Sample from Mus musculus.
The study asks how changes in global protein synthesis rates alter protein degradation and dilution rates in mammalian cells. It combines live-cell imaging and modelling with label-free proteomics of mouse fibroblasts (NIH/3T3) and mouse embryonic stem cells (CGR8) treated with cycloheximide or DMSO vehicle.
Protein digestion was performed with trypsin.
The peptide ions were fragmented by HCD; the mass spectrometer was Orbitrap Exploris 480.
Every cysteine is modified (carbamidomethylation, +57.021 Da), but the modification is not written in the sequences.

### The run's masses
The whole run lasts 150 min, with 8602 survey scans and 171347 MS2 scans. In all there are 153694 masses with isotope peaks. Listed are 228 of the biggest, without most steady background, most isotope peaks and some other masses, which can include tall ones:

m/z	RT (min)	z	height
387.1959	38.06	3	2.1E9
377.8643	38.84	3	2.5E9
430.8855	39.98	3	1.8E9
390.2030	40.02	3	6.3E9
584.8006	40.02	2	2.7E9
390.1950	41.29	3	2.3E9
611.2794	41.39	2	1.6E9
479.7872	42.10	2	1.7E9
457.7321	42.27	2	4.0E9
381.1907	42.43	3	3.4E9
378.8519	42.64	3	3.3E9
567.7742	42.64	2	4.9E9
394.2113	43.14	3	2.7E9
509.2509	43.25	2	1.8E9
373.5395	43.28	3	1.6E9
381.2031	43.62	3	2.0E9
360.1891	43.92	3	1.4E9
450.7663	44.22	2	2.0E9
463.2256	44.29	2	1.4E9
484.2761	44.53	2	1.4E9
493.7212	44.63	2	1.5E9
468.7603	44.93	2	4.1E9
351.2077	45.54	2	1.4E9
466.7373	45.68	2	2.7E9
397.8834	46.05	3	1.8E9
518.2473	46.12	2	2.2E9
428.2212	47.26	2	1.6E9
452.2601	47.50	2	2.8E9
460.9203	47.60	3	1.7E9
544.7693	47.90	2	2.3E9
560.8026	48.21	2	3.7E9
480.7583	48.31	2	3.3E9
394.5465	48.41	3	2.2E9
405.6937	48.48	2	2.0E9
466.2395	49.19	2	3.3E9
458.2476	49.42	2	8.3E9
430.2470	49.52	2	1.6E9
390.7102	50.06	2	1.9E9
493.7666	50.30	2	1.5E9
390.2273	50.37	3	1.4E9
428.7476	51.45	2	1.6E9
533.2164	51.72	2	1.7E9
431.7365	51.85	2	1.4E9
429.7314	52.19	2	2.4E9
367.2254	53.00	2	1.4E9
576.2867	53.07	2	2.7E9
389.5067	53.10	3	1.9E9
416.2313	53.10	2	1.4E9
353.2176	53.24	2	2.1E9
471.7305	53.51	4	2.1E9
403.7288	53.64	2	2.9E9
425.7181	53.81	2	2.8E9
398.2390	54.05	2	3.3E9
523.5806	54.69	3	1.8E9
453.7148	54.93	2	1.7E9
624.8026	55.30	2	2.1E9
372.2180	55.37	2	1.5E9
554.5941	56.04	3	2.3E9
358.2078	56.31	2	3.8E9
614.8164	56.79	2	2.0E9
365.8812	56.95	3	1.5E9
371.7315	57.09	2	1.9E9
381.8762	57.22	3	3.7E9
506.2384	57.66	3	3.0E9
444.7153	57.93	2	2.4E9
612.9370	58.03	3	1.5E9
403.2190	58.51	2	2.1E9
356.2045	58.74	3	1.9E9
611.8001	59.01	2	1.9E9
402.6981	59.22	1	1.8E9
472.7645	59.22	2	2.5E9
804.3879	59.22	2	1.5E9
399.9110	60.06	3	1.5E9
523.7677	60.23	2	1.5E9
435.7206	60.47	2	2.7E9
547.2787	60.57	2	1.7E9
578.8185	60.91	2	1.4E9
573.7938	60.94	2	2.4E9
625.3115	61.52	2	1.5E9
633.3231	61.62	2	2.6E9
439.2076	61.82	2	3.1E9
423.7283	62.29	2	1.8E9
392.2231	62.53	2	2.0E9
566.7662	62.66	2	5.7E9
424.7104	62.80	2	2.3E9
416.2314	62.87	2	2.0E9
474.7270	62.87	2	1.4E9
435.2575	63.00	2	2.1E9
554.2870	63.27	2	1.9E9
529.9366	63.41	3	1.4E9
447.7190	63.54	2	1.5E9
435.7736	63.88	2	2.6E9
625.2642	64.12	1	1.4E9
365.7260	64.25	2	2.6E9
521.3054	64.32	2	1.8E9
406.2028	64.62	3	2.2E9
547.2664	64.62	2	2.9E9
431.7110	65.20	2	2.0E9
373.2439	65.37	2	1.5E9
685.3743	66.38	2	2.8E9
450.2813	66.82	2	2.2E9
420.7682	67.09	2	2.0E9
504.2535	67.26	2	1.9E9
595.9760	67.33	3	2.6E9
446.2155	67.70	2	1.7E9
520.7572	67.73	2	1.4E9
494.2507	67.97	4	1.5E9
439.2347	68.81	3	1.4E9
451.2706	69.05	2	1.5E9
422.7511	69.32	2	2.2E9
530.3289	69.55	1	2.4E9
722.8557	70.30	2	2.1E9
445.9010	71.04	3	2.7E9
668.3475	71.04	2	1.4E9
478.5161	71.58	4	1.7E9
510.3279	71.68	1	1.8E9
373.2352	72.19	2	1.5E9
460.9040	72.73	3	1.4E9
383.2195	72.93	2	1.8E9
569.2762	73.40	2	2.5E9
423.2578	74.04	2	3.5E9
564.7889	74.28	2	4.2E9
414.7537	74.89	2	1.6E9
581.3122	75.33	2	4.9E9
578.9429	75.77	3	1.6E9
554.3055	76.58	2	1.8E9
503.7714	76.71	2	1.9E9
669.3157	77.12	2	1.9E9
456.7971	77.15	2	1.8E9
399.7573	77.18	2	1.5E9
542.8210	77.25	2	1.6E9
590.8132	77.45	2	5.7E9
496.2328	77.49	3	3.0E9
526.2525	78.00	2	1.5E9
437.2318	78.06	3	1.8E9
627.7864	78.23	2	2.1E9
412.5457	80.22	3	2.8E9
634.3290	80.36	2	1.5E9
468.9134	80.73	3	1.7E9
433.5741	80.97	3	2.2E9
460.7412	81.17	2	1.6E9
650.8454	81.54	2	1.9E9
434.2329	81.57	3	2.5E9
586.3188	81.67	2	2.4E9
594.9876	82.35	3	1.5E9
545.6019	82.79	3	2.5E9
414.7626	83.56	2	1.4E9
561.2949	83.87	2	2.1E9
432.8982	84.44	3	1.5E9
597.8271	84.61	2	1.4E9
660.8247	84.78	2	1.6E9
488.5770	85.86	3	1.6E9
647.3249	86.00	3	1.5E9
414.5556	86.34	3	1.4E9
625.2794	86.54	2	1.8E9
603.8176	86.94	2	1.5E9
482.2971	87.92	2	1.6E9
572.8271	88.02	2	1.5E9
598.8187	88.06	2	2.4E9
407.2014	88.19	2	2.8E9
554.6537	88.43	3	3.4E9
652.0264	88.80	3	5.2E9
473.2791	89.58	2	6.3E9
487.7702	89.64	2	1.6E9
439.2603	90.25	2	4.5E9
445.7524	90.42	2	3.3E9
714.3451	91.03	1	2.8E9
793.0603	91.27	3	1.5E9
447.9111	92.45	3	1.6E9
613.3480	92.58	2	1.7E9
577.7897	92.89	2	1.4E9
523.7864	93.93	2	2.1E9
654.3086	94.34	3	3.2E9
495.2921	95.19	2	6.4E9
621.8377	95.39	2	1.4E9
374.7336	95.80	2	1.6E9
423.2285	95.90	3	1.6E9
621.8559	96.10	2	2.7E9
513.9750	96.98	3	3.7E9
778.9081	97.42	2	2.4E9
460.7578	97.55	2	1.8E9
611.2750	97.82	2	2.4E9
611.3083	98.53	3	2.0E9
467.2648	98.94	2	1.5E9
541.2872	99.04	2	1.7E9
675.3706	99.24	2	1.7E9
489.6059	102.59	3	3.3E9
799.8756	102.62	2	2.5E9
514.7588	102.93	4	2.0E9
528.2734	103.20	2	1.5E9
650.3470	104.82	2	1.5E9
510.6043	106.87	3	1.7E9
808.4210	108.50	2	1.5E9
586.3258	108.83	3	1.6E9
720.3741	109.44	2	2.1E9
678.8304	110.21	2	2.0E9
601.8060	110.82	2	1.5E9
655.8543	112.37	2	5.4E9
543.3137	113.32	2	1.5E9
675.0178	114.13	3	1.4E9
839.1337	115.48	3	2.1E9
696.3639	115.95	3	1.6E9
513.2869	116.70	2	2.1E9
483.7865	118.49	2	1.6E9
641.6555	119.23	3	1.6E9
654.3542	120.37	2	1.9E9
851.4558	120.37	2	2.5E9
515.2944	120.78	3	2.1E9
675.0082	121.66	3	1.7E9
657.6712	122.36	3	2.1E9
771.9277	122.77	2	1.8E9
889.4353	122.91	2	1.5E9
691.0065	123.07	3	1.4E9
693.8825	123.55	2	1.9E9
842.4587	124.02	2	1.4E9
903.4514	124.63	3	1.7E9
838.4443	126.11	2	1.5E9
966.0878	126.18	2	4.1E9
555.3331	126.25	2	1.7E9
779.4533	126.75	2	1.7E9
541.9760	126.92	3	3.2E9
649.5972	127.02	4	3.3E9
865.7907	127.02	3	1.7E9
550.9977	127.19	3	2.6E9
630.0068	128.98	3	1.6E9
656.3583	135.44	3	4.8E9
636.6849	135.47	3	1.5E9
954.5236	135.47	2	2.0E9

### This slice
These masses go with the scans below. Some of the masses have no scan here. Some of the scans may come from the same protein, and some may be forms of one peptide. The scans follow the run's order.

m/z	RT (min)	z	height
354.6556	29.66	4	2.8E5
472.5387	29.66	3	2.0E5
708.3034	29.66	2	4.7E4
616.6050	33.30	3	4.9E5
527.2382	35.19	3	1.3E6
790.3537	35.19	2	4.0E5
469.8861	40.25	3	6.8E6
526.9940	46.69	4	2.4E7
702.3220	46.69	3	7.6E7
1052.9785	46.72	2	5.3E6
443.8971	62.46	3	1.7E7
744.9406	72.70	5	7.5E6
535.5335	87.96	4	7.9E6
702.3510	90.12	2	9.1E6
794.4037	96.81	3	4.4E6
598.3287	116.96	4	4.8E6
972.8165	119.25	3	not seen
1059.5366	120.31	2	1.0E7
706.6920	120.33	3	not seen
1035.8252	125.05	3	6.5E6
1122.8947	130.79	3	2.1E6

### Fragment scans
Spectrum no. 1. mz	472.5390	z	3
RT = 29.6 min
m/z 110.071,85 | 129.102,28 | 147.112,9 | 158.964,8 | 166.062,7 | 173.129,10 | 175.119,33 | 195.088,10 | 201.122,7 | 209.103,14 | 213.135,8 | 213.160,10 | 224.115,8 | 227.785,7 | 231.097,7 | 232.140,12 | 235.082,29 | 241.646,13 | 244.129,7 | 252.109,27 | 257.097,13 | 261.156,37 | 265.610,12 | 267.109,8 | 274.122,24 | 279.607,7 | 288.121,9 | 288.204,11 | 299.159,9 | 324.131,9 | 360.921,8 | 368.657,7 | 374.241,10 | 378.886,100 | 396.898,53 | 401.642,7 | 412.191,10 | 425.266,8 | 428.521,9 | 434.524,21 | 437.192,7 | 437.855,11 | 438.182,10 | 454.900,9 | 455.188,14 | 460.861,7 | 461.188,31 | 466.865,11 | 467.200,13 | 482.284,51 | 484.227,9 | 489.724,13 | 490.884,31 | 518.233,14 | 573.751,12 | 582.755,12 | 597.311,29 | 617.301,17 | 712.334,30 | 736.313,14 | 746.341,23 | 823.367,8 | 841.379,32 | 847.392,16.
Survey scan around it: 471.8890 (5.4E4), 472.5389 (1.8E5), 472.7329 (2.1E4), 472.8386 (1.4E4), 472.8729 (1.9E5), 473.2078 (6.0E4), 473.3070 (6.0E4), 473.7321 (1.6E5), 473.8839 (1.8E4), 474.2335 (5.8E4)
Peak labels:
* 110.071 = H immonium
* 482.284 = y4
* 175.119 = y1
* 841.379 = y7
* 461.188 = HEGH internal
* 712.334 = y6
* 597.311 = y5
* 235.082 = b2-17
* 252.109 = b2
* 434.524 = y11^3+
* 518.233 = y9^2+
* 467.200 = precursor-17^3+ iso1
* 489.724 = y8^2+
* 241.646 = y4^2+
* 582.755 = y10^2+
* 573.751 = y10-18^2+
* 288.204 = y2
* 466.865 = precursor-17^3+
* 195.088 = GH internal
* 412.191 = y7-18^2+
* 324.131 = HEG internal
* 299.159 = y5^2+
* 288.121 = b5^2+
* 823.367 = y7-18
* 267.109 = HE internal
* 224.115 = a2
* 425.266 = y3
* 213.135 = y3^2+
* 279.607 = b5-17^2+
* 401.642 = b7-17^2+
What it could be:
  NHEGHEDDGHIR [confident, 99%]

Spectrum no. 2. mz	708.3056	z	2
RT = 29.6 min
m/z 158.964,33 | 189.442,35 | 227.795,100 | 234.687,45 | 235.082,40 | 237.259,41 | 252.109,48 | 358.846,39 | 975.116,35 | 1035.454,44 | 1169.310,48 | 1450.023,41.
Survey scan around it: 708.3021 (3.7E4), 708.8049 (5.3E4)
Peak labels:
* 252.109 = b2
* 1035.454 = y9
* 235.082 = b2-17
What it could be:
  NHEGHEDDGHIR [tentative, 60%]
  other [tentative, 40%]

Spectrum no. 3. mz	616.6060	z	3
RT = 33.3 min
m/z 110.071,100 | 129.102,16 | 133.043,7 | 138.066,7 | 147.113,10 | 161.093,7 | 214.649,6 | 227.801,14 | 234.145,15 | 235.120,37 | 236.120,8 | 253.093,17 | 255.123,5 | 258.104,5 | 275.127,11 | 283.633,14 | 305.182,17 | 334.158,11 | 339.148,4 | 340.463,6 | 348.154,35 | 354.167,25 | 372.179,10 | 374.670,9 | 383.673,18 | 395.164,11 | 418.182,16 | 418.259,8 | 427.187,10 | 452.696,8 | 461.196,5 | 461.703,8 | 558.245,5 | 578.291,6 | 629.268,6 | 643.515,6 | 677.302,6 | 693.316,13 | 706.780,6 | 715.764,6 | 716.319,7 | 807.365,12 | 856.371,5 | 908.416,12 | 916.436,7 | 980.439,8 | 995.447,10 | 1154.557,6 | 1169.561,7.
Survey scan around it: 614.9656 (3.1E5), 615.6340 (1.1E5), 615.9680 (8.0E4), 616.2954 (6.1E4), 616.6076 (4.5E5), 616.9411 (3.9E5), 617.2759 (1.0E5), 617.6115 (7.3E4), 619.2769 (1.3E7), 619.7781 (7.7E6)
Peak labels:
* 110.071 = H immonium
* 235.120 = b2
* 348.154 = b6^2+
* 354.167 = b3-18
* 383.673 = b7^2+
* 305.182 = y3
* 129.102 = y1-18
* 418.182 = b8-18^2+
* 234.145 = y2
* 283.633 = b5^2+
* 807.365 = y7
* 908.416 = y8
* 275.127 = HH internal
* 427.187 = b8^2+
* 372.179 = b3
* 147.113 = y1
* 995.447 = y9
* 374.670 = b7-18^2+
* 461.703 = b9-18^2+
* 133.043 = C(cam) immonium
* 578.291 = y5
* 706.780 = b13-18^2+
* 255.123 = b4^2+
* 558.245 = PHHGE internal
* 339.148 = b6-18^2+
What it could be:
  HPHHGEASSTNDCLASK [confident, 99%]

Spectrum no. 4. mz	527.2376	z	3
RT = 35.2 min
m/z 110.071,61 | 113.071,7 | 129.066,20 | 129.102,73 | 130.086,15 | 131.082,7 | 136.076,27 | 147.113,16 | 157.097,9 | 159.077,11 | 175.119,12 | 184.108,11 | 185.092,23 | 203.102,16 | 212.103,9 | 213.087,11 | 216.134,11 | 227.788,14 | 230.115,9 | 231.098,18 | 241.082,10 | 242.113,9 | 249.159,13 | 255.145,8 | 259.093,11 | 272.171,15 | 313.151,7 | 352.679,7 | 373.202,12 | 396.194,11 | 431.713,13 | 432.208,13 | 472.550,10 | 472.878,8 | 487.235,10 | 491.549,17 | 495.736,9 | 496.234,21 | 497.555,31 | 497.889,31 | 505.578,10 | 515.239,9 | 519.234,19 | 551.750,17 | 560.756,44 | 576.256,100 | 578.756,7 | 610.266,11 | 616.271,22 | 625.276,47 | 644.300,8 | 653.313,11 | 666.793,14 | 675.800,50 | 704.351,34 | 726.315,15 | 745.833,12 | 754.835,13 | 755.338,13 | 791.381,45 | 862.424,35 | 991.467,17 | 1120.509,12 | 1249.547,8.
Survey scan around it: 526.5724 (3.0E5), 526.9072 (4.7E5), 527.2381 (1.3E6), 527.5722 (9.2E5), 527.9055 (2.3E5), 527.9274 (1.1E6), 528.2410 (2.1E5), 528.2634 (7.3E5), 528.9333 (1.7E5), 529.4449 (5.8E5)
Peak labels:
* 576.256 = y5
* 675.800 = y12^2+
* 625.276 = y11^2+
* 791.381 = y7
* 560.756 = y10^2+
* 862.424 = y8
* 704.351 = y6
* 185.092 = TT-18 internal
* 616.271 = y11-18^2+
* 496.234 = y9^2+
* 129.066 = b2
* 519.234 = y4
* 231.098 = TE internal
* 991.467 = y9
* 551.750 = y10-18^2+
* 203.102 = TT internal
* 272.171 = y2
* 666.793 = y12-18^2+
* 755.338 = y14^2+ iso1
* 431.713 = y8^2+
* 754.835 = y14^2+
* 1120.509 = y10
* 745.833 = y14-18^2+
* 175.119 = y1
* 159.077 = GT internal
* 396.194 = y7^2+
* 259.093 = EE internal
* 216.134 = SK internal
* 213.087 = TE-18 internal
* 241.082 = EE-18 internal
* 230.115 = b3
* 212.103 = b3-18
* 1249.547 = y11
* 255.145 = y2-17
* 352.679 = y6^2+
* 131.082 = GT-28 internal
* 313.151 = b4-18
What it could be:
  AGTTEEEASKGSCPR [confident, 99%]

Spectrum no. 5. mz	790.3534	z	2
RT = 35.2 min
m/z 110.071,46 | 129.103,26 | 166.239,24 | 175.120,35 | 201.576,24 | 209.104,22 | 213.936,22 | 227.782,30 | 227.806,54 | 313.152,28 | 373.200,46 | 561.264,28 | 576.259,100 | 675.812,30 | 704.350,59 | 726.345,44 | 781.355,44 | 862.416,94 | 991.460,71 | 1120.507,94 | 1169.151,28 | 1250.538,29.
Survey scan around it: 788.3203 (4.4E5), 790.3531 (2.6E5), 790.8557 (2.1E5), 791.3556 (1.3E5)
The same neutral mass as scan 4, at another charge and at about the same time. Shared peaks include scan 4's y1, y5, y6, y8, y9, y10 and y12^2+.
Peak labels:
* 576.259 = y5
* 1120.507 = y10
* 862.416 = y8
* 991.460 = y9
* 704.350 = y6
* 781.355 = precursor-18^2+
* 175.120 = y1
* 675.812 = y12^2+
* 313.152 = b4-18
What it could be:
  AGTTEEEASKGSCPR [confident, 99%]

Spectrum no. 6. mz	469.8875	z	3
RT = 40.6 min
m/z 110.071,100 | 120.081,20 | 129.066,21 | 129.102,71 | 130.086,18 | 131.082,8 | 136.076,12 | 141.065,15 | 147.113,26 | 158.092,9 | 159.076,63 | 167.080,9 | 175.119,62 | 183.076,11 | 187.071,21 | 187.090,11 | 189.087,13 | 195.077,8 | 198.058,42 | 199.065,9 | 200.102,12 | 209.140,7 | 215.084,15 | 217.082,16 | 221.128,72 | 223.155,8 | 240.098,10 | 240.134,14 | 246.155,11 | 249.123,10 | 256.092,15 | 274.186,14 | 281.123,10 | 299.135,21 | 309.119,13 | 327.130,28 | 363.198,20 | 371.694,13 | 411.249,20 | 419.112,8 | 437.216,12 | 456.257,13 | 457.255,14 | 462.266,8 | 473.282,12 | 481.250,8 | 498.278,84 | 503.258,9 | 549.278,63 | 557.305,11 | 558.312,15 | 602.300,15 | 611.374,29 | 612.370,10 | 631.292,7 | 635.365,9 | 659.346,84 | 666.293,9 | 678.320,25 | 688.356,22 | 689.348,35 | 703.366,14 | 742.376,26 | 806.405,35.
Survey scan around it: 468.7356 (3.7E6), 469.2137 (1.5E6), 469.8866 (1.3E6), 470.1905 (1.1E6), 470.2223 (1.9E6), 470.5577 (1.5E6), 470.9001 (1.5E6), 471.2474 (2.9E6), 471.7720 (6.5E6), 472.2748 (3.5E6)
Peak labels:
* 549.278 = y4
* 159.076 = a2
* 175.119 = y1
* 678.320 = y5
* 187.071 = b2
* 256.092 = b3-18
* 136.076 = Y immonium
* 503.258 = y8^2+
* 158.092 = y1-17
What it could be:
  DASEAQKEPNYR [confident, 99%]

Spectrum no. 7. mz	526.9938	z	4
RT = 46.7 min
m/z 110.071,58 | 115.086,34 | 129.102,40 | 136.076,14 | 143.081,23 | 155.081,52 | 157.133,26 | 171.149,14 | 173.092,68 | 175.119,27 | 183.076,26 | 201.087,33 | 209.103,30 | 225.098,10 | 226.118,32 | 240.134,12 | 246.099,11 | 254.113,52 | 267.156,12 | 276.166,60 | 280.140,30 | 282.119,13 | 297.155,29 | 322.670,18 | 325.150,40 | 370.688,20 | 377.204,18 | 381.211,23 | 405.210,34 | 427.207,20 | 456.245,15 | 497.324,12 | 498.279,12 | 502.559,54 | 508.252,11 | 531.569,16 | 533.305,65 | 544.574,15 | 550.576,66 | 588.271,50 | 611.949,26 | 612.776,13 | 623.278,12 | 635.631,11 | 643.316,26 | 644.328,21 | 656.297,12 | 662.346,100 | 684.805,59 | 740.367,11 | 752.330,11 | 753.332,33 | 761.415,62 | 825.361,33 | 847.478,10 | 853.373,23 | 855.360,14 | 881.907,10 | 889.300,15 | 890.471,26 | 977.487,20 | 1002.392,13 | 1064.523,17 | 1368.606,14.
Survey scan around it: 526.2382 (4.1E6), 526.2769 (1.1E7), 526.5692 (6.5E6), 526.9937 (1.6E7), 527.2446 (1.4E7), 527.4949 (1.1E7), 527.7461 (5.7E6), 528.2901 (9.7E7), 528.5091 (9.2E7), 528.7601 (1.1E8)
Peak labels:
* 662.346 = y5
* 173.092 = a2
* 550.576 = y15^3+
* 533.305 = y4
* 761.415 = y6
* 276.166 = y2
* 684.805 = y12^2+
* 110.071 = H immonium
* 502.559 = y13^3+
* 254.113 = b3-18
* 588.271 = y16^3+
* 325.150 = b4-18
* 115.086 = AA-28 internal
* 405.210 = y3
* 825.361 = y15^2+
* 201.087 = b2
* 753.332 = y13^2+
* 175.119 = y1
* 183.076 = b2-18
* 611.949 = y17^3+
* 381.211 = y6^2+
* 143.081 = AA internal
* 977.487 = y8
* 322.670 = y5-18^2+
* 1064.523 = y9
* 531.569 = y14^3+
* 456.245 = b5
* 1368.606 = y12
* 282.119 = GSH internal
* 612.776 = y10^2+
* 267.156 = y4^2+
* 656.297 = y11^2+
* 635.631 = y18^3+
* 881.907 = y16^2+
* 225.098 = SH internal
What it could be:
  EAAALGSHGSCSSEVEKETR [confident, 99%]

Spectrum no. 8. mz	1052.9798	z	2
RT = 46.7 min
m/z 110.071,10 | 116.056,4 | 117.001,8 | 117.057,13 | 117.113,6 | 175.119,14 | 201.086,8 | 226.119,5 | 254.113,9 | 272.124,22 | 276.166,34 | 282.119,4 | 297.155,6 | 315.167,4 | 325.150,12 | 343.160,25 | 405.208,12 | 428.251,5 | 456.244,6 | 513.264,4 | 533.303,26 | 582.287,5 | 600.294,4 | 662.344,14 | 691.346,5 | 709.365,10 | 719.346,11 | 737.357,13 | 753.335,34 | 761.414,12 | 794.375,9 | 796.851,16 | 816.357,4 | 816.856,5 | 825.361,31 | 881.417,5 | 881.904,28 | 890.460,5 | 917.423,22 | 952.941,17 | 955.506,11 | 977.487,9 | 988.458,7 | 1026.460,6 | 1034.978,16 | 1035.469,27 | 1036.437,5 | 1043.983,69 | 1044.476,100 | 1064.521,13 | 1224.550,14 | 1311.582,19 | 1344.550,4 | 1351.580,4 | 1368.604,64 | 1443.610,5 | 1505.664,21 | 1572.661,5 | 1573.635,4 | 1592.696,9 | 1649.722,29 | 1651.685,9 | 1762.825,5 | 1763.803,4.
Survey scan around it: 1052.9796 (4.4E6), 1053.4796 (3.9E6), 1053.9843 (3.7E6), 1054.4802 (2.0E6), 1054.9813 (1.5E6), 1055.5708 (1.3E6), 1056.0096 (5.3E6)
The same neutral mass as scan 7, in a different charge state and at about the same time. Shared peaks include scan 7's y5, y6, y8, y9, y12, y13^2+, y15^2+ and y16^2+.
Peak labels:
* 1044.476 = precursor-17^2+
* 1043.983 = precursor-18^2+
* 1368.604 = y12
* 753.335 = y13^2+
* 276.166 = y2
* 825.361 = y15^2+
* 1649.722 = y15
* 881.904 = y16^2+
* 533.303 = y4
* 343.160 = b4
* 917.423 = y17^2+
* 272.124 = b3
* 1505.664 = y13
* 1311.582 = y11
* 952.941 = y18^2+
* 796.851 = y14^2+
* 662.344 = y5
* 175.119 = y1
* 1224.550 = y10
* 737.357 = b8
* 1064.521 = y9
* 761.414 = y6
* 405.208 = y3
* 325.150 = b4-18
* 719.346 = b8-18
* 110.071 = H immonium
* 709.365 = a8
* 977.487 = y8
* 254.113 = b3-18
* 1592.696 = y14
* 794.375 = b9
* 201.086 = b2
* 988.458 = y19^2+
* 456.244 = b5
* 428.251 = a5
* 582.287 = b7-18
* 881.417 = b10
* 816.856 = y15-17^2+
* 890.460 = y7
* 1443.610 = b15
* 1572.661 = b16
* 600.294 = b7
* 1344.550 = b14
* 513.264 = b6
* 816.357 = y15-18^2+
* 315.167 = a4
* 1351.580 = y12-17
* 282.119 = GSH internal
What it could be:
  EAAALGSHGSCSSEVEKETR [confident, 99%]

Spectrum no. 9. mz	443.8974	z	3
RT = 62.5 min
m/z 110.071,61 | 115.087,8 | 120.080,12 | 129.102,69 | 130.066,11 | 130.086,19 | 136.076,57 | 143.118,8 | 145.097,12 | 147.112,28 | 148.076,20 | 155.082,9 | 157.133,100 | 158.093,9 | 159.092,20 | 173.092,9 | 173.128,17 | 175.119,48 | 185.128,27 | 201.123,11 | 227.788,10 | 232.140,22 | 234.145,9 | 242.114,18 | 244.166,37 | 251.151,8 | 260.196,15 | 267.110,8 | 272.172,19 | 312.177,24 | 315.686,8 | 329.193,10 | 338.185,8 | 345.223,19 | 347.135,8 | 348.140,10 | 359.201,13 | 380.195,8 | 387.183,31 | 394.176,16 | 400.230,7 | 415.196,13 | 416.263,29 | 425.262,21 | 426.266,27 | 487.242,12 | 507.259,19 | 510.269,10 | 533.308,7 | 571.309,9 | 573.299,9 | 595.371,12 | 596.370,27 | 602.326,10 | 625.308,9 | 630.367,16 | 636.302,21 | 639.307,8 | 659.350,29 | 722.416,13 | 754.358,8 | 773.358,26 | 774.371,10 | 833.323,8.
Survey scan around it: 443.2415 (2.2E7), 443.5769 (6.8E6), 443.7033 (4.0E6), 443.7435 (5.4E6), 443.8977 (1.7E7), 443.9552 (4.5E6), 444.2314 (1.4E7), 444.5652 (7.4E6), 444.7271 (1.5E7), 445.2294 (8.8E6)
Peak labels:
* 157.133 = a2
* 129.102 = y1-18
* 110.071 = H immonium
* 387.183 = y6^2+
* 147.112 = y1
* 185.128 = b2
* 773.358 = y6
* 636.302 = y5
* 507.259 = y4
* 130.086 = y1-17
* 394.176 = y3
* 487.242 = y8^2+
* 234.145 = y2
* 380.195 = LHE internal
* 338.185 = SLH internal
What it could be:
  AIATSLHEICSK [confident, 99%]

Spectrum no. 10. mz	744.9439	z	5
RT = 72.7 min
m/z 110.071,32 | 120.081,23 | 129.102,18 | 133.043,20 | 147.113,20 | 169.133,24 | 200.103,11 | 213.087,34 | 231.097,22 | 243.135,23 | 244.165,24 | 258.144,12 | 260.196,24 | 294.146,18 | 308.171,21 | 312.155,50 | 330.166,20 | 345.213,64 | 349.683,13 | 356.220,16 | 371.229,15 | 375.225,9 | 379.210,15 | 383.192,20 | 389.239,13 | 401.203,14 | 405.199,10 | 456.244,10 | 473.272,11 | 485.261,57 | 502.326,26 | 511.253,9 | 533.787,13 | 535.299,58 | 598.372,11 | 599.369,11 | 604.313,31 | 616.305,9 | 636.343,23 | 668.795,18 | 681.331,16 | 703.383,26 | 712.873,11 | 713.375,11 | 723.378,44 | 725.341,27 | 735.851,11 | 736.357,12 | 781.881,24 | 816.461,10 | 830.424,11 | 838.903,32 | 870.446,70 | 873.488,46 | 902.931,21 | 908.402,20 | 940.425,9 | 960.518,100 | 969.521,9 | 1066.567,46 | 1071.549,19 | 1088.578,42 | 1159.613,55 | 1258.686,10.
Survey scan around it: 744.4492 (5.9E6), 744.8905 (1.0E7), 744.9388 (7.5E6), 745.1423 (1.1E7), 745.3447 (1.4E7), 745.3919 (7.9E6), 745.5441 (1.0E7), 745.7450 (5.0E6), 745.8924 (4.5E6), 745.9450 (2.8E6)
Peak labels:
* 870.446 = y8
* 535.299 = y5
* 485.261 = y9^2+
* 1066.567 = y10
* 723.378 = y7
* 838.903 = b16^2+
* 110.071 = H immonium
* 725.341 = b14^2+
* 781.881 = b15^2+
* 244.165 = y2
* 636.343 = y6
* 120.081 = F immonium
* 308.171 = b3
* 902.931 = b17^2+
* 908.402 = y18^2+
* 147.113 = y1
* 133.043 = C(cam) immonium
* 129.102 = y1-18
* 668.795 = b13^2+
* 681.331 = b7
* 379.210 = b4
* 533.787 = y10^2+
* 405.199 = b8^2+
* 969.521 = y9
What it could be:
  LGHASTNQSDTSHLLNQTGGSSGEDCPVFSTPGHPK [confident, 99%]
Further peaks fit a co-eluting peptide: ETVAQSGLVMQPTK [z=2] - b2 231.097, b3 330.166, y3 345.213, b4 401.203, y4 473.272, y5 604.313, y6 703.383, y7 816.461, y8 873.488, y9 960.518, y10 1088.578, y11 1159.613, y12 1258.686

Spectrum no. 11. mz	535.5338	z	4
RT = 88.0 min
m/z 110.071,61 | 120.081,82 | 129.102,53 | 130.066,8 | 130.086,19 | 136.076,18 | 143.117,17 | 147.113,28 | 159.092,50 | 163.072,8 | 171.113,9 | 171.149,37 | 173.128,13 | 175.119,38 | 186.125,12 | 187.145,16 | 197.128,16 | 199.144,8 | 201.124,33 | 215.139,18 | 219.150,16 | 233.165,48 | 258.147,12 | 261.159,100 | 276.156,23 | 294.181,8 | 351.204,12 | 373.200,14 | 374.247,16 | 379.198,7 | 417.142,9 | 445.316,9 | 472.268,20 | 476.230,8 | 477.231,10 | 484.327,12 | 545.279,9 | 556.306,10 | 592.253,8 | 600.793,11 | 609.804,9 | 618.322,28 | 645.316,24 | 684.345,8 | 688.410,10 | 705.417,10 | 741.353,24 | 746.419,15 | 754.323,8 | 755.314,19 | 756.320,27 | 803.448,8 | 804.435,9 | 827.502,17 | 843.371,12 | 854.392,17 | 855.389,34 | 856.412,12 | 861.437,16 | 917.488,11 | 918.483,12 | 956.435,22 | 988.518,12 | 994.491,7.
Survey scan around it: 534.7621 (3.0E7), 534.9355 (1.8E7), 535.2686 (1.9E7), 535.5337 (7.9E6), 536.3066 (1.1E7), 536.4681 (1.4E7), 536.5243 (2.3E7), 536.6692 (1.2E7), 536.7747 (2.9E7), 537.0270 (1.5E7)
Peak labels:
* 120.081 = F immonium
* 110.071 = H immonium
* 129.102 = y1-18
* 147.113 = y1
* 130.086 = y1-17
* 219.150 = a2
* 705.417 = y6
* 688.410 = y6-17
* 294.181 = y2
What it could be:
  FVHTSVHGVGHEFVQLAFK [tentative, 60%]
  other [tentative, 40%]
Further peaks fit a co-eluting peptide: ARPFPDGLAEDIDKGEVSAR [z=4] - y1 175.119, b4 472.268, y6 618.322, b6 684.345, y7 746.419, y8 861.437

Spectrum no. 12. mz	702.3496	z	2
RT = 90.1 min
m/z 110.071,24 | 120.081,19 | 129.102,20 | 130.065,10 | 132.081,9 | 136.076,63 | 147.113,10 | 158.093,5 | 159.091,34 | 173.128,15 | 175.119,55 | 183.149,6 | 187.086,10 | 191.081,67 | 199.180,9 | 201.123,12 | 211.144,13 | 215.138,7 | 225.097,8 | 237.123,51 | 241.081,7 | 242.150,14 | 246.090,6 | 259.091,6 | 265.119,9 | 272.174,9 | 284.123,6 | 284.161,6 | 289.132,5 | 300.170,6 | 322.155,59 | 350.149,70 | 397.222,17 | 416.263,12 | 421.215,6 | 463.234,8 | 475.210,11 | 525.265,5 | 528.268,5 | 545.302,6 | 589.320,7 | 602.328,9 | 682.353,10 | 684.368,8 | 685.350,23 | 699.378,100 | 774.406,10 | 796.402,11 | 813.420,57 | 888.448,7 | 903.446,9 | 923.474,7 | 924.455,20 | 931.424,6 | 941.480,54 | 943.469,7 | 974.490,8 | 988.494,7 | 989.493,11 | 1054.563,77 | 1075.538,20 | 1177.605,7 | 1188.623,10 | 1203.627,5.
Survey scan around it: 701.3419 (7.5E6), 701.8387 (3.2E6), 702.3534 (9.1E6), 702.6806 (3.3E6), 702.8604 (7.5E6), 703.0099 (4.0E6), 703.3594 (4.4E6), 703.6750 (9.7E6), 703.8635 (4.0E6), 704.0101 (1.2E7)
Peak labels:
* 699.378 = y6
* 1054.563 = y9
* 350.149 = b2
* 136.076 = Y immonium
* 322.155 = a2
* 813.420 = y7
* 175.119 = y1
* 941.480 = y8
* 159.091 = W immonium
* 924.455 = y8-17
* 242.150 = LQ internal
* 416.263 = y3
* 796.402 = y7-17
* 682.353 = y6-17
* 602.328 = y5
* 272.174 = WL-28 internal
* 463.234 = b3
* 923.474 = y8-18
* 284.123 = PGE internal
* 300.170 = WL internal
* 545.302 = y4
* 525.265 = PGELQ internal
* 158.093 = y1-17
What it could be:
  YWLQNPGELQR [fairly confident, 90%]

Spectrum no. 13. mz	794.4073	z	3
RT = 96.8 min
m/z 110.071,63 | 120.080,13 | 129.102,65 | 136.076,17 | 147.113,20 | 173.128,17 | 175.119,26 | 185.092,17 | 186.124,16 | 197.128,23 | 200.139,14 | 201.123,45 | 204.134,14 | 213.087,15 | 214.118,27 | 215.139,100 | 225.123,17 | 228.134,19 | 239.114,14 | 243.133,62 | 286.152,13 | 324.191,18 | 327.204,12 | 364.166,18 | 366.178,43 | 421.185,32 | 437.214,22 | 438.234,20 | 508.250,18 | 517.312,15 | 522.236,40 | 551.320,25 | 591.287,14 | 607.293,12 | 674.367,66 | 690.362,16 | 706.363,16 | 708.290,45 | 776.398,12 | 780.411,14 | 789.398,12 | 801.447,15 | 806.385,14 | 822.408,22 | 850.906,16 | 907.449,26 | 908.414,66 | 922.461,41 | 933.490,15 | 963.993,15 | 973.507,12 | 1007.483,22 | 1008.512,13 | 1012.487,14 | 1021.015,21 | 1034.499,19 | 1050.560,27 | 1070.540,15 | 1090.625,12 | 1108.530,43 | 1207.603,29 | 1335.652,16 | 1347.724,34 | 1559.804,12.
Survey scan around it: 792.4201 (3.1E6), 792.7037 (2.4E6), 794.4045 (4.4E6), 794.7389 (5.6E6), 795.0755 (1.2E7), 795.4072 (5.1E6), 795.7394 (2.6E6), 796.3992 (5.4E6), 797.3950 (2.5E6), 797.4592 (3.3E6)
Peak labels:
* 674.367 = y12^2+
* 110.071 = H immonium
* 201.123 = a2
* 366.178 = b3
* 922.461 = y8
* 1347.724 = y12
* 1050.560 = y9
* 175.119 = y1
* 437.214 = b4
* 822.408 = b8
* 1034.499 = b10
* 508.250 = b5
* 690.362 = b7-18
* 186.124 = y3-18^2+
* 963.993 = y18-18^2+
* 517.312 = y5
* 780.411 = y14^2+
* 591.287 = b6-18
* 120.080 = F immonium
* 1008.512 = y19^2+
* 776.398 = y7-17
* 1559.804 = y14
What it could be:
  DLHAATVNPDPSLKEFEGATLR [fairly confident, 90%]

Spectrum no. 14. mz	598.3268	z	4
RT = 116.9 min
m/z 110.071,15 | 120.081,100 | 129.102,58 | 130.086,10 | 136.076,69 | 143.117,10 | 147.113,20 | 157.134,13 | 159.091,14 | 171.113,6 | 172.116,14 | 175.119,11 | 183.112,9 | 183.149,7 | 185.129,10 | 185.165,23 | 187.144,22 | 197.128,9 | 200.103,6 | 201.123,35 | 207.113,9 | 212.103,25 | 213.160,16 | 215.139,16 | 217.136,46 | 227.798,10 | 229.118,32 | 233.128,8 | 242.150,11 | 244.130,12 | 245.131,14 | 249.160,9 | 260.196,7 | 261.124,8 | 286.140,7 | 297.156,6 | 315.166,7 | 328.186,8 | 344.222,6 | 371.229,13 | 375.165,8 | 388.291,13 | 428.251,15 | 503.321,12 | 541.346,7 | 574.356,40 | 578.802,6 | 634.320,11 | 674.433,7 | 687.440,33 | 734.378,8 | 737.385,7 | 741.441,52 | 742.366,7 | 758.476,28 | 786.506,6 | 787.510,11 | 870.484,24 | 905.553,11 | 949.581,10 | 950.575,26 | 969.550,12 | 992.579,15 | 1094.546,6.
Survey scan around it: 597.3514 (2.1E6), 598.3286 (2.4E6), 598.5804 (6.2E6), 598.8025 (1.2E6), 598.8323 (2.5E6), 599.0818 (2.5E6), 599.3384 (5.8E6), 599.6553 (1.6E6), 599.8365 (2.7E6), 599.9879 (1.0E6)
Peak labels:
* 120.081 = F immonium
* 136.076 = Y immonium
* 129.102 = y1-18
* 741.441 = y7-17
* 574.356 = y5
* 201.123 = LS internal
* 687.440 = y6
* 758.476 = y7
* 212.103 = PN internal
* 185.165 = VL-28 internal
* 187.144 = LT-28 internal
* 147.113 = y1
* 215.139 = LT internal
* 213.160 = VL internal
* 992.579 = y9
* 428.251 = LADK internal
* 371.229 = y7-17^2+
* 157.134 = AL-28 internal
* 388.291 = y3
* 503.321 = y4
* 244.130 = DK internal
* 905.553 = y8
* 634.320 = b12-18^2+
* 130.086 = y1-17
* 185.129 = AL internal
* 183.112 = LS-18 internal
* 197.128 = LT-18 internal
* 734.378 = b14-18^2+
* 375.165 = b3
* 261.124 = b2
* 233.128 = a2
* 315.166 = EGK internal
* 260.196 = y2
* 344.222 = y6^2+
* 297.156 = EGK-18 internal
What it could be:
  YPNPEEGKGVLTLSFALADKIK [confident, 99%]

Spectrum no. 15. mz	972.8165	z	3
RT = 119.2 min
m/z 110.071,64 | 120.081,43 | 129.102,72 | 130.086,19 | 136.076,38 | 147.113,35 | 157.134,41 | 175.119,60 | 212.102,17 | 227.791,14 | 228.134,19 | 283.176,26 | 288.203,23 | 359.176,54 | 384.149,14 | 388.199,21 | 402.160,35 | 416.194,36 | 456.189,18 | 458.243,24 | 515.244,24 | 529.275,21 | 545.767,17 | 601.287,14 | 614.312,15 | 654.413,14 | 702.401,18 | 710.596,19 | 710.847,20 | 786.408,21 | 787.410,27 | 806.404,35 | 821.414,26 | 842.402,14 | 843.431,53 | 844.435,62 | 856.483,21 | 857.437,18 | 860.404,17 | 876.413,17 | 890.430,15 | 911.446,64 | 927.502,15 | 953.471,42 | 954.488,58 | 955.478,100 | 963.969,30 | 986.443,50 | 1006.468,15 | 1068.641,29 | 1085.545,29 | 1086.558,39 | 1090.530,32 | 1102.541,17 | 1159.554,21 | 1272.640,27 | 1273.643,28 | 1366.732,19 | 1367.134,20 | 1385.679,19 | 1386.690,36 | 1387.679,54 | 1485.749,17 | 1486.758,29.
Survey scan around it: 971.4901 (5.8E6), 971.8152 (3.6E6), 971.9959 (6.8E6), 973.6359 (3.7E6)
Peak labels:
* 129.102 = y1-18
* 911.446 = y25^3+
* 110.071 = H immonium
* 120.081 = F immonium
* 953.471 = y9
* 157.134 = a2
* 416.194 = PGGGF internal
* 147.113 = y1
* 806.404 = y8
* 1090.530 = y10
* 787.410 = y14^2+
* 529.275 = y5-18
* 130.086 = y1-17
* 1385.679 = b26^2+
* 545.767 = y10^2+
* 1102.541 = y19^2+
* 212.102 = PGG internal
* 601.287 = y11-17^2+
What it could be:
  ALPGGGFIEEEKDELLQHFSATNQASK [tentative, 60%]
  other [tentative, 40%]
Further peaks fit a co-eluting peptide: VMQVVNWLEGPGSEQLR [z=2] - y1 175.119, y2 288.203, b3 359.176, b4 458.243, y7 786.408, y8 843.431, b7 857.437

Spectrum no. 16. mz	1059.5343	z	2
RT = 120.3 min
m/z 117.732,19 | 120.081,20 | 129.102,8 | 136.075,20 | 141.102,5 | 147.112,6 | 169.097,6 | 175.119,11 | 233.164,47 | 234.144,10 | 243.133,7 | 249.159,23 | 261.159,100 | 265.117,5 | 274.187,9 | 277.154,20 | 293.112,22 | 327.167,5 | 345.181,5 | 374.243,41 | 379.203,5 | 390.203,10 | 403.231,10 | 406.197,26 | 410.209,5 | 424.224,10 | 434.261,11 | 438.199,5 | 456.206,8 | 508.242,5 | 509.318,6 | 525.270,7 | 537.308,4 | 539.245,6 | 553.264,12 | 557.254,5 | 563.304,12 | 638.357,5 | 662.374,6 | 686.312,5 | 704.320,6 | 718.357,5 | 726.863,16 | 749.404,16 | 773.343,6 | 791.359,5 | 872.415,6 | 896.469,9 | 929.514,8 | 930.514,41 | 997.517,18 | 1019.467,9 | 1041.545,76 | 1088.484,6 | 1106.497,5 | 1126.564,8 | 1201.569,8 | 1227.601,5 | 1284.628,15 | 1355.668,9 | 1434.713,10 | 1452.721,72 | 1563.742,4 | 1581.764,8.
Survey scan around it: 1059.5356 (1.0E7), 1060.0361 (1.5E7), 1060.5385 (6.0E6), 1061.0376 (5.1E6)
Peak labels:
* 261.159 = b2
* 1452.721 = y14
* 233.164 = a2
* 374.243 = b3
* 406.197 = LYE internal
* 249.159 = LY-28 internal
* 293.112 = YE internal
* 136.075 = Y immonium
* 277.154 = LY internal
* 120.081 = F immonium
* 997.517 = y9
* 749.404 = y7
* 726.863 = y14^2+
* 1284.628 = y12
* 563.304 = y5
* 553.264 = FLYE internal
* 434.261 = y4
* 234.144 = y2
* 1434.713 = y14-18
* 424.224 = FLY internal
* 896.469 = y8
* 1355.668 = y13
* 456.206 = PAGTE internal
* 1126.564 = y10
* 129.102 = y1-18
* 1581.764 = y15
* 662.374 = y6
* 169.097 = PA internal
* 147.112 = y1
* 557.254 = PAGTET internal
* 327.167 = PAGT internal
* 1227.601 = y11
* 141.102 = PA-28 internal
* 718.357 = y14-17^2+
* 265.117 = YE-28 internal
* 1563.742 = y15-18
* 537.308 = b4
What it could be:
  LFLYEPAGTETFSVESISK [confident, 99%]

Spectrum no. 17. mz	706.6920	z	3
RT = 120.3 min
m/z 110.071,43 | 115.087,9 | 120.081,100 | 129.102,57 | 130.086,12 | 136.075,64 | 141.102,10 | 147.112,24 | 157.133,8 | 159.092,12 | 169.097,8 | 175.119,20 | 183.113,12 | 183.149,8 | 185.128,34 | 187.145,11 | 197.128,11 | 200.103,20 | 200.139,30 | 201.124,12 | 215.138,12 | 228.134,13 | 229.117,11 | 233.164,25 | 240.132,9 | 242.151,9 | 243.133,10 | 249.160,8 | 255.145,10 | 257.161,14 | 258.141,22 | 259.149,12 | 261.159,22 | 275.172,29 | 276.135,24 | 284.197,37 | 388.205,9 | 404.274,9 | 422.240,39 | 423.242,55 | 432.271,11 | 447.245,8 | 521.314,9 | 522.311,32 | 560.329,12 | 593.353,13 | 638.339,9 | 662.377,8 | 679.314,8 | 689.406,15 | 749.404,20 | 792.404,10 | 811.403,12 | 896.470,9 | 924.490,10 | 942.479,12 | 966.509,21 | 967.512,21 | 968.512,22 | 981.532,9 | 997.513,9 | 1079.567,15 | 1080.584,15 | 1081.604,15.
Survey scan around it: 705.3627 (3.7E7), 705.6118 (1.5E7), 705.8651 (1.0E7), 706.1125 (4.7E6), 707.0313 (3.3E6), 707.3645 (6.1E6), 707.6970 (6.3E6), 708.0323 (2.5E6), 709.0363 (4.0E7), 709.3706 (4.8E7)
The same neutral mass as scan 16, at another charge and at about the same time. Shared peaks include that scan's b2, y1, y6, y7, y8 and y9.
Peak labels:
* 120.081 = F immonium
* 136.075 = Y immonium
* 129.102 = y1-18
* 233.164 = a2
* 147.112 = y1
* 261.159 = b2
* 749.404 = y7
* 130.086 = y1-17
* 896.470 = y8
* 997.513 = y9
* 662.377 = y6
What it could be:
  LFLYEPAGTETFSVESISK [fairly confident, 90%]

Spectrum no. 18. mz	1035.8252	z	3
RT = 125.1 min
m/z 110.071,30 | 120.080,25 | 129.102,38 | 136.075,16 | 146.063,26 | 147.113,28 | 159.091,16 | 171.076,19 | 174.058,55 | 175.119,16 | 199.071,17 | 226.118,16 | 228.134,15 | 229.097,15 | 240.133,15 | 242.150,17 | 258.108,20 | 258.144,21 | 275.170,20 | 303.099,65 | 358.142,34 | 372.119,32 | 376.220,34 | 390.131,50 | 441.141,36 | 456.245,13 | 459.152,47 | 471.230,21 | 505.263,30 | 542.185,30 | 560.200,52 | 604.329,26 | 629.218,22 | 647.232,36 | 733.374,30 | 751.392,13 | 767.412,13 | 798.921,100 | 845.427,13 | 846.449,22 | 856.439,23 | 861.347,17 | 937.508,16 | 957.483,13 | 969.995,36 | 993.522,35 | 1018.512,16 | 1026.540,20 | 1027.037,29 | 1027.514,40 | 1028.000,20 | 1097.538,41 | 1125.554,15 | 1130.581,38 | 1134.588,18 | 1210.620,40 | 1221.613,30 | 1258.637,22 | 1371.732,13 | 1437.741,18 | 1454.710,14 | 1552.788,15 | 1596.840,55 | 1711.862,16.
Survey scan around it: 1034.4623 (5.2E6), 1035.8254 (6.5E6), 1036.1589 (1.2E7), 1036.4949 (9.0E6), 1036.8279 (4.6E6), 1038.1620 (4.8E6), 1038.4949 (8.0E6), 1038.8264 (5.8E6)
Peak labels:
* 798.921 = y13^2+
* 303.099 = b2
* 1596.840 = y13
* 174.058 = b1
* 560.200 = b5-18
* 390.131 = b3
* 459.152 = b4-18
* 1130.581 = y9
* 129.102 = y1-18
* 647.232 = b6-18
* 969.995 = y17^2+
* 993.522 = y8
* 376.220 = y3
* 372.119 = b3-18
* 110.071 = H immonium
* 505.263 = y4
* 733.374 = y6
* 1027.037 = y18^2+ iso1
* 147.113 = y1
* 604.329 = y5
* 146.063 = a1
* 120.080 = F immonium
* 856.439 = y14^2+
* 846.449 = y7
* 1258.637 = y10
* 258.144 = y2-17
* 275.170 = y2
* 1026.540 = y18^2+
* 242.150 = QL internal
* 1711.862 = y14
* 226.118 = PQ internal
* 1125.554 = y21-17^2+
* 228.134 = GAV internal
* 1371.732 = y11
* 751.392 = PQLQHF internal
What it could be:
  [+42.0106]-MESSTSSSGSALGAVDPQLQHFIEVETQK [confident, 99%]

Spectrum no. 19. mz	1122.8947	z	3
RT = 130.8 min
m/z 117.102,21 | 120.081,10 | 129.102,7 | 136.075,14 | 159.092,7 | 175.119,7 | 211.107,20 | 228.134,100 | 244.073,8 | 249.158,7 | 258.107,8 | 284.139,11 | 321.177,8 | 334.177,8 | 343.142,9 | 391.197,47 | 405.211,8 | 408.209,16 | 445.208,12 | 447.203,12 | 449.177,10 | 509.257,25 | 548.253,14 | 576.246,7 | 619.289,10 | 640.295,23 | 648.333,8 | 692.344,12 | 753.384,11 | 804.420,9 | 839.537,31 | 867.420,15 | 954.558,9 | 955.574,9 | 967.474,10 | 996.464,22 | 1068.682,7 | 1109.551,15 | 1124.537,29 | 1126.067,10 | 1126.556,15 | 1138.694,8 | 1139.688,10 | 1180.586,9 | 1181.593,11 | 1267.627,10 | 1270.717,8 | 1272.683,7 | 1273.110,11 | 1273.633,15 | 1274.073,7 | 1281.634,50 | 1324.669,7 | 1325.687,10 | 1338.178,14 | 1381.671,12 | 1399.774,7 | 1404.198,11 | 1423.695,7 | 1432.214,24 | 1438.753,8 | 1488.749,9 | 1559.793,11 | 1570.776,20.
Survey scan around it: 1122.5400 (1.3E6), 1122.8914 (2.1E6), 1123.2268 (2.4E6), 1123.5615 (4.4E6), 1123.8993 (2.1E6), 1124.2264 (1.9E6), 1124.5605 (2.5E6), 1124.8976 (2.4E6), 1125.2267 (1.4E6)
Peak labels:
* 228.134 = b2
* 1281.634 = y24^2+
* 391.197 = b3
* 509.257 = y5
* 1432.214 = y27^2+
* 640.295 = y6
* 996.464 = y9
* 211.107 = b2-17
* 408.209 = y4
* 867.420 = y8
* 1109.551 = y10
* 136.075 = Y immonium
* 1338.178 = y25^2+
* 692.344 = b6
* 1381.671 = y13
* 753.384 = y7
* 1273.110 = y24-17^2+
* 1181.593 = y11 iso1
* 1267.627 = y12
* 1126.067 = y21^2+
* 1488.749 = y28^2+
* 1180.586 = y11
* 334.177 = YLG internal
* 321.177 = y3
* 405.211 = QYL internal
* 129.102 = y1-18
* 1423.695 = y27-17^2+
* 1272.683 = b11
What it could be:
  VQYLGMLPVDRPVGMDTLNSAIENLMTSSSK [confident, 99%]

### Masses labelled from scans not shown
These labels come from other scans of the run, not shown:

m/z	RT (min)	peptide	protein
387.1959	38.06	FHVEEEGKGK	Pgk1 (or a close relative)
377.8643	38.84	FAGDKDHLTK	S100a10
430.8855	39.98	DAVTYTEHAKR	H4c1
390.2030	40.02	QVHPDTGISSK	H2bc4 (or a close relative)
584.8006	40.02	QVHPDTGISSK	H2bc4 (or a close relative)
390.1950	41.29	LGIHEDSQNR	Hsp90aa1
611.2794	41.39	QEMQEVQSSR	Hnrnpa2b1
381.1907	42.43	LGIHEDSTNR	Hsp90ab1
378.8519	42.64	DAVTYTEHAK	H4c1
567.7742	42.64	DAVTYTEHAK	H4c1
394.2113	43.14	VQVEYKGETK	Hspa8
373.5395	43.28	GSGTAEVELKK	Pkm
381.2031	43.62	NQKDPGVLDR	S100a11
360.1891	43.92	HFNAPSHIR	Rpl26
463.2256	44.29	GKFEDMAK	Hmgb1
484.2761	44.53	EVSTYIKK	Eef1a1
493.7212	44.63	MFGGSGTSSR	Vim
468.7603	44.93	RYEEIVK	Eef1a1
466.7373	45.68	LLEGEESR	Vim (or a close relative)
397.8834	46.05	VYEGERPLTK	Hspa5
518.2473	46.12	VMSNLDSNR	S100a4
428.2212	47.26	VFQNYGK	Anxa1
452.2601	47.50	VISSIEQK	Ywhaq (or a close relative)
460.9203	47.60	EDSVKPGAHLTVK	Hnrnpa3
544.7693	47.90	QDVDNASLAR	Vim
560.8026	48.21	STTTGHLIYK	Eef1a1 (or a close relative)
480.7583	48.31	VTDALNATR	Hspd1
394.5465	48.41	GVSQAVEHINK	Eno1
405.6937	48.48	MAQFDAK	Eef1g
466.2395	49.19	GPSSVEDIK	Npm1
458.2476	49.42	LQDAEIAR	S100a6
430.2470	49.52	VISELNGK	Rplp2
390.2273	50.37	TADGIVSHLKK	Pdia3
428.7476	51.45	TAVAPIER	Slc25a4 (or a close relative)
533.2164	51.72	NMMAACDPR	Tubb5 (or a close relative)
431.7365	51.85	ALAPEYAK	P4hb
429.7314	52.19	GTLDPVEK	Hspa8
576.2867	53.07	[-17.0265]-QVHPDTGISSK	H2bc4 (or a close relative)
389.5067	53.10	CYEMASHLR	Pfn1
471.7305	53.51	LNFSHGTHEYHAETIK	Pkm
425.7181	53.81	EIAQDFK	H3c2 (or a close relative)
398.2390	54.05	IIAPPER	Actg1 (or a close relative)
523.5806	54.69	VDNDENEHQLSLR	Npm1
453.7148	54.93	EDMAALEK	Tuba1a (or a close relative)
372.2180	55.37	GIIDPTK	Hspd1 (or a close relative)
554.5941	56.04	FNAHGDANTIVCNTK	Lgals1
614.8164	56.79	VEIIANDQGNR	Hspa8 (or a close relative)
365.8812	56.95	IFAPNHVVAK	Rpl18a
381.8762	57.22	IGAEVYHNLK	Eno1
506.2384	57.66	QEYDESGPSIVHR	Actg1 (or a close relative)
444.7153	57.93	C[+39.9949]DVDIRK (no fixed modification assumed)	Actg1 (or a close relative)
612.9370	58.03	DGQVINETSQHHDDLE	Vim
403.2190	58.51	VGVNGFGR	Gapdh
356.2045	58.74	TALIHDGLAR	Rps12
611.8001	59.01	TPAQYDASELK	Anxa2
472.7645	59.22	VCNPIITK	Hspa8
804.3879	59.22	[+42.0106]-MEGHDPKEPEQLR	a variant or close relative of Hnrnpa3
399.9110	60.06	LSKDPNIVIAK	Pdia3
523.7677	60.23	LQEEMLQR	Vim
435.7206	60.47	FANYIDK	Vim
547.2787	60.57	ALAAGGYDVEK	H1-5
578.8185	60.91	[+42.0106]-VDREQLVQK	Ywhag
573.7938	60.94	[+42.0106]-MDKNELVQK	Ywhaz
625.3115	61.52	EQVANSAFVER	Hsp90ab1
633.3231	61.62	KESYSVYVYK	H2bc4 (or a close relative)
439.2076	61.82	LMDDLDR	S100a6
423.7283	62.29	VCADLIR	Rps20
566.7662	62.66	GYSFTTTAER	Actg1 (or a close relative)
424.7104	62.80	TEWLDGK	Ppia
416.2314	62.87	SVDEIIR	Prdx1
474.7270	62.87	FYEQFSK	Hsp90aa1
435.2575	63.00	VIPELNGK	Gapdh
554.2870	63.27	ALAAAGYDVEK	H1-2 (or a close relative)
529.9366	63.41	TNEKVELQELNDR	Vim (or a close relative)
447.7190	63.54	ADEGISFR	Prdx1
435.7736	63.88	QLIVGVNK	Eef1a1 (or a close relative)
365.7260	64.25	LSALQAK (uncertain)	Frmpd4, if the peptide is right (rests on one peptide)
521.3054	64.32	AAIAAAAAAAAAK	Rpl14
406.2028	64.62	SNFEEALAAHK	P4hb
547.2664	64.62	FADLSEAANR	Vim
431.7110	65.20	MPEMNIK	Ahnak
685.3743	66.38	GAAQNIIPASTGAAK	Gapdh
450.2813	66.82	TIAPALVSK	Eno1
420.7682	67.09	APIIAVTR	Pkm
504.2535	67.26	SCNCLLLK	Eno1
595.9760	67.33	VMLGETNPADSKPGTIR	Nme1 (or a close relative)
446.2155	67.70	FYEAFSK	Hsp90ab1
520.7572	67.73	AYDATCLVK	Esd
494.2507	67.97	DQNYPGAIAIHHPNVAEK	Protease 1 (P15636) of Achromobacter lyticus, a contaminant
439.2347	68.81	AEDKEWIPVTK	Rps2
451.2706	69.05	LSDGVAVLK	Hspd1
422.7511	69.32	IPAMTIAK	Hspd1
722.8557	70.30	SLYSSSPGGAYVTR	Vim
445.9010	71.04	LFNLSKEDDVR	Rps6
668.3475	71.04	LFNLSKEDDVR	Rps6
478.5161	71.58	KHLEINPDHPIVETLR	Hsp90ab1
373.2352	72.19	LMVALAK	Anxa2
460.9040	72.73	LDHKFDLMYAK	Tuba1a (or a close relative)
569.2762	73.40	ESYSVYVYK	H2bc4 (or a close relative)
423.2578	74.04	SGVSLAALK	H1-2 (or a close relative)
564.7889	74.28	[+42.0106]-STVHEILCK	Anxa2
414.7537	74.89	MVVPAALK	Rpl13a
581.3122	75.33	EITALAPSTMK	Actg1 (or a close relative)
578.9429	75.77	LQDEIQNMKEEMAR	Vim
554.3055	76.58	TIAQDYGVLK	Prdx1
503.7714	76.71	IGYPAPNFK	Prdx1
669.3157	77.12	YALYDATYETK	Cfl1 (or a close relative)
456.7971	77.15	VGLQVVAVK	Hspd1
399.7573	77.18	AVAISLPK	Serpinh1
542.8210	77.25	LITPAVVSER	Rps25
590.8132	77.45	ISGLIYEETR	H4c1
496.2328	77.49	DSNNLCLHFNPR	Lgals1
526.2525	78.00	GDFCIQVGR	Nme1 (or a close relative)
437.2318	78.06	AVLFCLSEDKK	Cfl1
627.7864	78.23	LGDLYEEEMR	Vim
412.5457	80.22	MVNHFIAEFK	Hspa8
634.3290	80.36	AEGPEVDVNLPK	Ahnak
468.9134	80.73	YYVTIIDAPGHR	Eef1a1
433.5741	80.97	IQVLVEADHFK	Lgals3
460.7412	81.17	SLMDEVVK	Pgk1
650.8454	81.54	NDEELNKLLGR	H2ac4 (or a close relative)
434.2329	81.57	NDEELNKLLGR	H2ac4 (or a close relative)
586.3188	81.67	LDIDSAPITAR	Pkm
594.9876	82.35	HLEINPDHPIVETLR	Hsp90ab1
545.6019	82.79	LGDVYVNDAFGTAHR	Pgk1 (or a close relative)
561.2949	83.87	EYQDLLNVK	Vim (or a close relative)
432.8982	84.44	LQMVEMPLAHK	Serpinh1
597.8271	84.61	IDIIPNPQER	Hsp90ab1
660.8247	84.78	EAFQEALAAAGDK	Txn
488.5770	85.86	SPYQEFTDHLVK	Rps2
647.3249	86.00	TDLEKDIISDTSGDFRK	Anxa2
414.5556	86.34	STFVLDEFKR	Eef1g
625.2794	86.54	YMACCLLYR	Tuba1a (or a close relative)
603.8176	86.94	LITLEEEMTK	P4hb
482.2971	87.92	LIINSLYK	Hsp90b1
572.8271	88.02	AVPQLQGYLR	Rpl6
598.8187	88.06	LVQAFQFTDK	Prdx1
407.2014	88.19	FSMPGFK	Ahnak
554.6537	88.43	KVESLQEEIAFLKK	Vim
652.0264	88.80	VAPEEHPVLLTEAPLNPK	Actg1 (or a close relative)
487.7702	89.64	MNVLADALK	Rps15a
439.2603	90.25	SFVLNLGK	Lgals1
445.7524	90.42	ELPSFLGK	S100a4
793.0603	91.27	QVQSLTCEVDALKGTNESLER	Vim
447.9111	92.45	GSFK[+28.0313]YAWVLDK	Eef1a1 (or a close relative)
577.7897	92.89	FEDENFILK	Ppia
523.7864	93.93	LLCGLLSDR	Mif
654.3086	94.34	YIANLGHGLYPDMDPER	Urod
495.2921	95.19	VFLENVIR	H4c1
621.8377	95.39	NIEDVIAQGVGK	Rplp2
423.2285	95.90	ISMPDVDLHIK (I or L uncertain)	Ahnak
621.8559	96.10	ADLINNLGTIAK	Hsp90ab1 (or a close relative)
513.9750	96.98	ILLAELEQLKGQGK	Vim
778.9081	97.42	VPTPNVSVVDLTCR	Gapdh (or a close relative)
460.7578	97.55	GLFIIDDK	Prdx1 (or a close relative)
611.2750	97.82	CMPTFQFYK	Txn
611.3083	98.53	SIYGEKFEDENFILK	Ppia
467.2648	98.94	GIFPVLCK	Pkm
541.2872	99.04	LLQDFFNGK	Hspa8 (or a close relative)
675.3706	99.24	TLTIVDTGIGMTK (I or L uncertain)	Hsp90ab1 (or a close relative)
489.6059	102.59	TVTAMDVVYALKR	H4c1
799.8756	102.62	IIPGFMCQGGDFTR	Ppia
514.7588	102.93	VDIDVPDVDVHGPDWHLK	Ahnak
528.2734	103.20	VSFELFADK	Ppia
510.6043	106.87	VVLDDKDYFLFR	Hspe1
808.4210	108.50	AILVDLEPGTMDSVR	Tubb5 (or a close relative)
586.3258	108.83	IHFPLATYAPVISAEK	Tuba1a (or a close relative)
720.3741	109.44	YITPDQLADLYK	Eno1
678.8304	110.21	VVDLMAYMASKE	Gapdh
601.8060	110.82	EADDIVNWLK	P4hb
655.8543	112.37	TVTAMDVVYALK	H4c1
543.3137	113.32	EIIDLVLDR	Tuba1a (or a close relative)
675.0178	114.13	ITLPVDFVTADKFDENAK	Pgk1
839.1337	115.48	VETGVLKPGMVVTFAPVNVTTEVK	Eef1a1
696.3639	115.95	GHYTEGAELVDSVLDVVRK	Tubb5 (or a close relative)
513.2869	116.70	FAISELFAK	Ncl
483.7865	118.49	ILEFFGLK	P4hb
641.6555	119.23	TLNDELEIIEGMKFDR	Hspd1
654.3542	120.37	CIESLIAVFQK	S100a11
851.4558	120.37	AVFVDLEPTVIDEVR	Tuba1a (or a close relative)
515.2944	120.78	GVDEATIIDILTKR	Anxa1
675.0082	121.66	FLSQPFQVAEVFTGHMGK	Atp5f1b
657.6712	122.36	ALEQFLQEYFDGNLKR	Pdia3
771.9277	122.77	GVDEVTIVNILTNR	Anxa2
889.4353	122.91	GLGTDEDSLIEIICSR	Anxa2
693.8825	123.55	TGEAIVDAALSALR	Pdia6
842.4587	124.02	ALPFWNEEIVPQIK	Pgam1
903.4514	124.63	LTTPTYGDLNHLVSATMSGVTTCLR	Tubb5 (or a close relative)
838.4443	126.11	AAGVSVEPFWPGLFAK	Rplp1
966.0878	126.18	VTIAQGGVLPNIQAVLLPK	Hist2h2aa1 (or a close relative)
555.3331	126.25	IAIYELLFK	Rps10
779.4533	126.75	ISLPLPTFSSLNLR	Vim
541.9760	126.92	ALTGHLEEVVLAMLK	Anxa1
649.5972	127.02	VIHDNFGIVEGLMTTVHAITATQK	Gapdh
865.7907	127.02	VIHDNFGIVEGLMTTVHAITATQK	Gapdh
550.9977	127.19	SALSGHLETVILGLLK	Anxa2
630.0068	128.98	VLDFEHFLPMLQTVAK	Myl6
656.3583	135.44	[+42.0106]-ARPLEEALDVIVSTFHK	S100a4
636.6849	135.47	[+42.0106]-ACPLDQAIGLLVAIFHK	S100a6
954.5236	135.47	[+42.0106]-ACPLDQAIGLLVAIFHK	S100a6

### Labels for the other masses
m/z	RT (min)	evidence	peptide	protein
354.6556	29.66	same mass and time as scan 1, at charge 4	NHEGHEDDGHIR	Stub1
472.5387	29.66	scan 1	NHEGHEDDGHIR	Stub1
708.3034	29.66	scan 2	NHEGHEDDGHIR (uncertain)	Stub1, if the peptide is right
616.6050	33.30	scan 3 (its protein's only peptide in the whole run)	HPHHGEASSTNDCLASK	Asxl2 (rests on one peptide)
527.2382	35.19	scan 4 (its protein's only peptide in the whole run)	AGTTEEEASKGSCPR	Dgkq (rests on one peptide)
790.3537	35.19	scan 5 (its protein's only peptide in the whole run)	AGTTEEEASKGSCPR	Dgkq (rests on one peptide)
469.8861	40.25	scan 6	DASEAQKEPNYR	Znf462
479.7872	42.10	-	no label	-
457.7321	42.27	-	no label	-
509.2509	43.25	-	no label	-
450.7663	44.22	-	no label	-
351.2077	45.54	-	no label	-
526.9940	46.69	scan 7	EAAALGSHGSCSSEVEKETR	Atp6v1g1
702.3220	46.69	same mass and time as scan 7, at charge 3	EAAALGSHGSCSSEVEKETR	Atp6v1g1
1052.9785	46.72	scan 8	EAAALGSHGSCSSEVEKETR	Atp6v1g1
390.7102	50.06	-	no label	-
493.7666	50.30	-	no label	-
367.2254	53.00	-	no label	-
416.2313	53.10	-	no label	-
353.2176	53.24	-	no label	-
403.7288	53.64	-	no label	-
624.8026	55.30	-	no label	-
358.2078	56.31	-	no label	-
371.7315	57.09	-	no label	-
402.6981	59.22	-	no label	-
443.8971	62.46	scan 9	AIATSLHEICSK	Apbb2
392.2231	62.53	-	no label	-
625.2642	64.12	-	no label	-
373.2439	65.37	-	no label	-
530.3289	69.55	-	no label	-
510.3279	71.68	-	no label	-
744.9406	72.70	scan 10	LGHASTNQSDTSHLLNQTGGSSGEDCPVFSTPGHPK	Rbm27
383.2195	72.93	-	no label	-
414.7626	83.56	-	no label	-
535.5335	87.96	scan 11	FVHTSVHGVGHEFVQLAFK (uncertain)	Pgm2, if the peptide is right
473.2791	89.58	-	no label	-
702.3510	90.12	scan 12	YWLQNPGELQR	Acy3
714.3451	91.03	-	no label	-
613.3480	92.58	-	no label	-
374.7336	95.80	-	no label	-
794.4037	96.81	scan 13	DLHAATVNPDPSLKEFEGATLR	Apbb2
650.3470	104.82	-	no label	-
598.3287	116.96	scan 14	YPNPEEGKGVLTLSFALADKIK	Pgm2
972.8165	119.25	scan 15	ALPGGGFIEEEKDELLQHFSATNQASK (uncertain)	Rbm27, if the peptide is right
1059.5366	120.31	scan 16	LFLYEPAGTETFSVESISK	Acy3
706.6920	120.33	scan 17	LFLYEPAGTETFSVESISK	Acy3
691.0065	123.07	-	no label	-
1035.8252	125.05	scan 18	[+42.0106]-MESSTSSSGSALGAVDPQLQHFIEVETQK	Timm8a1
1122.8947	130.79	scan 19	VQYLGMLPVDRPVGMDTLNSAIENLMTSSSK	Apbb2

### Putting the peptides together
- Scans 9, 13 and 19: 3 peptides of Amyloid beta precursor protein binding family B member 2 (Apbb2, Q9DBR4). These scans cover residues 369-390, 538-549 and 594-624 of its 760 residues.
- Scans 12, 16 and 17: 2 peptides of N-acyl-aromatic-L-amino acid amidohydrolase (carboxylate-forming) (Acy3, Q91XE4). These scans cover residues 33-43 and 153-171 of its 318 residues.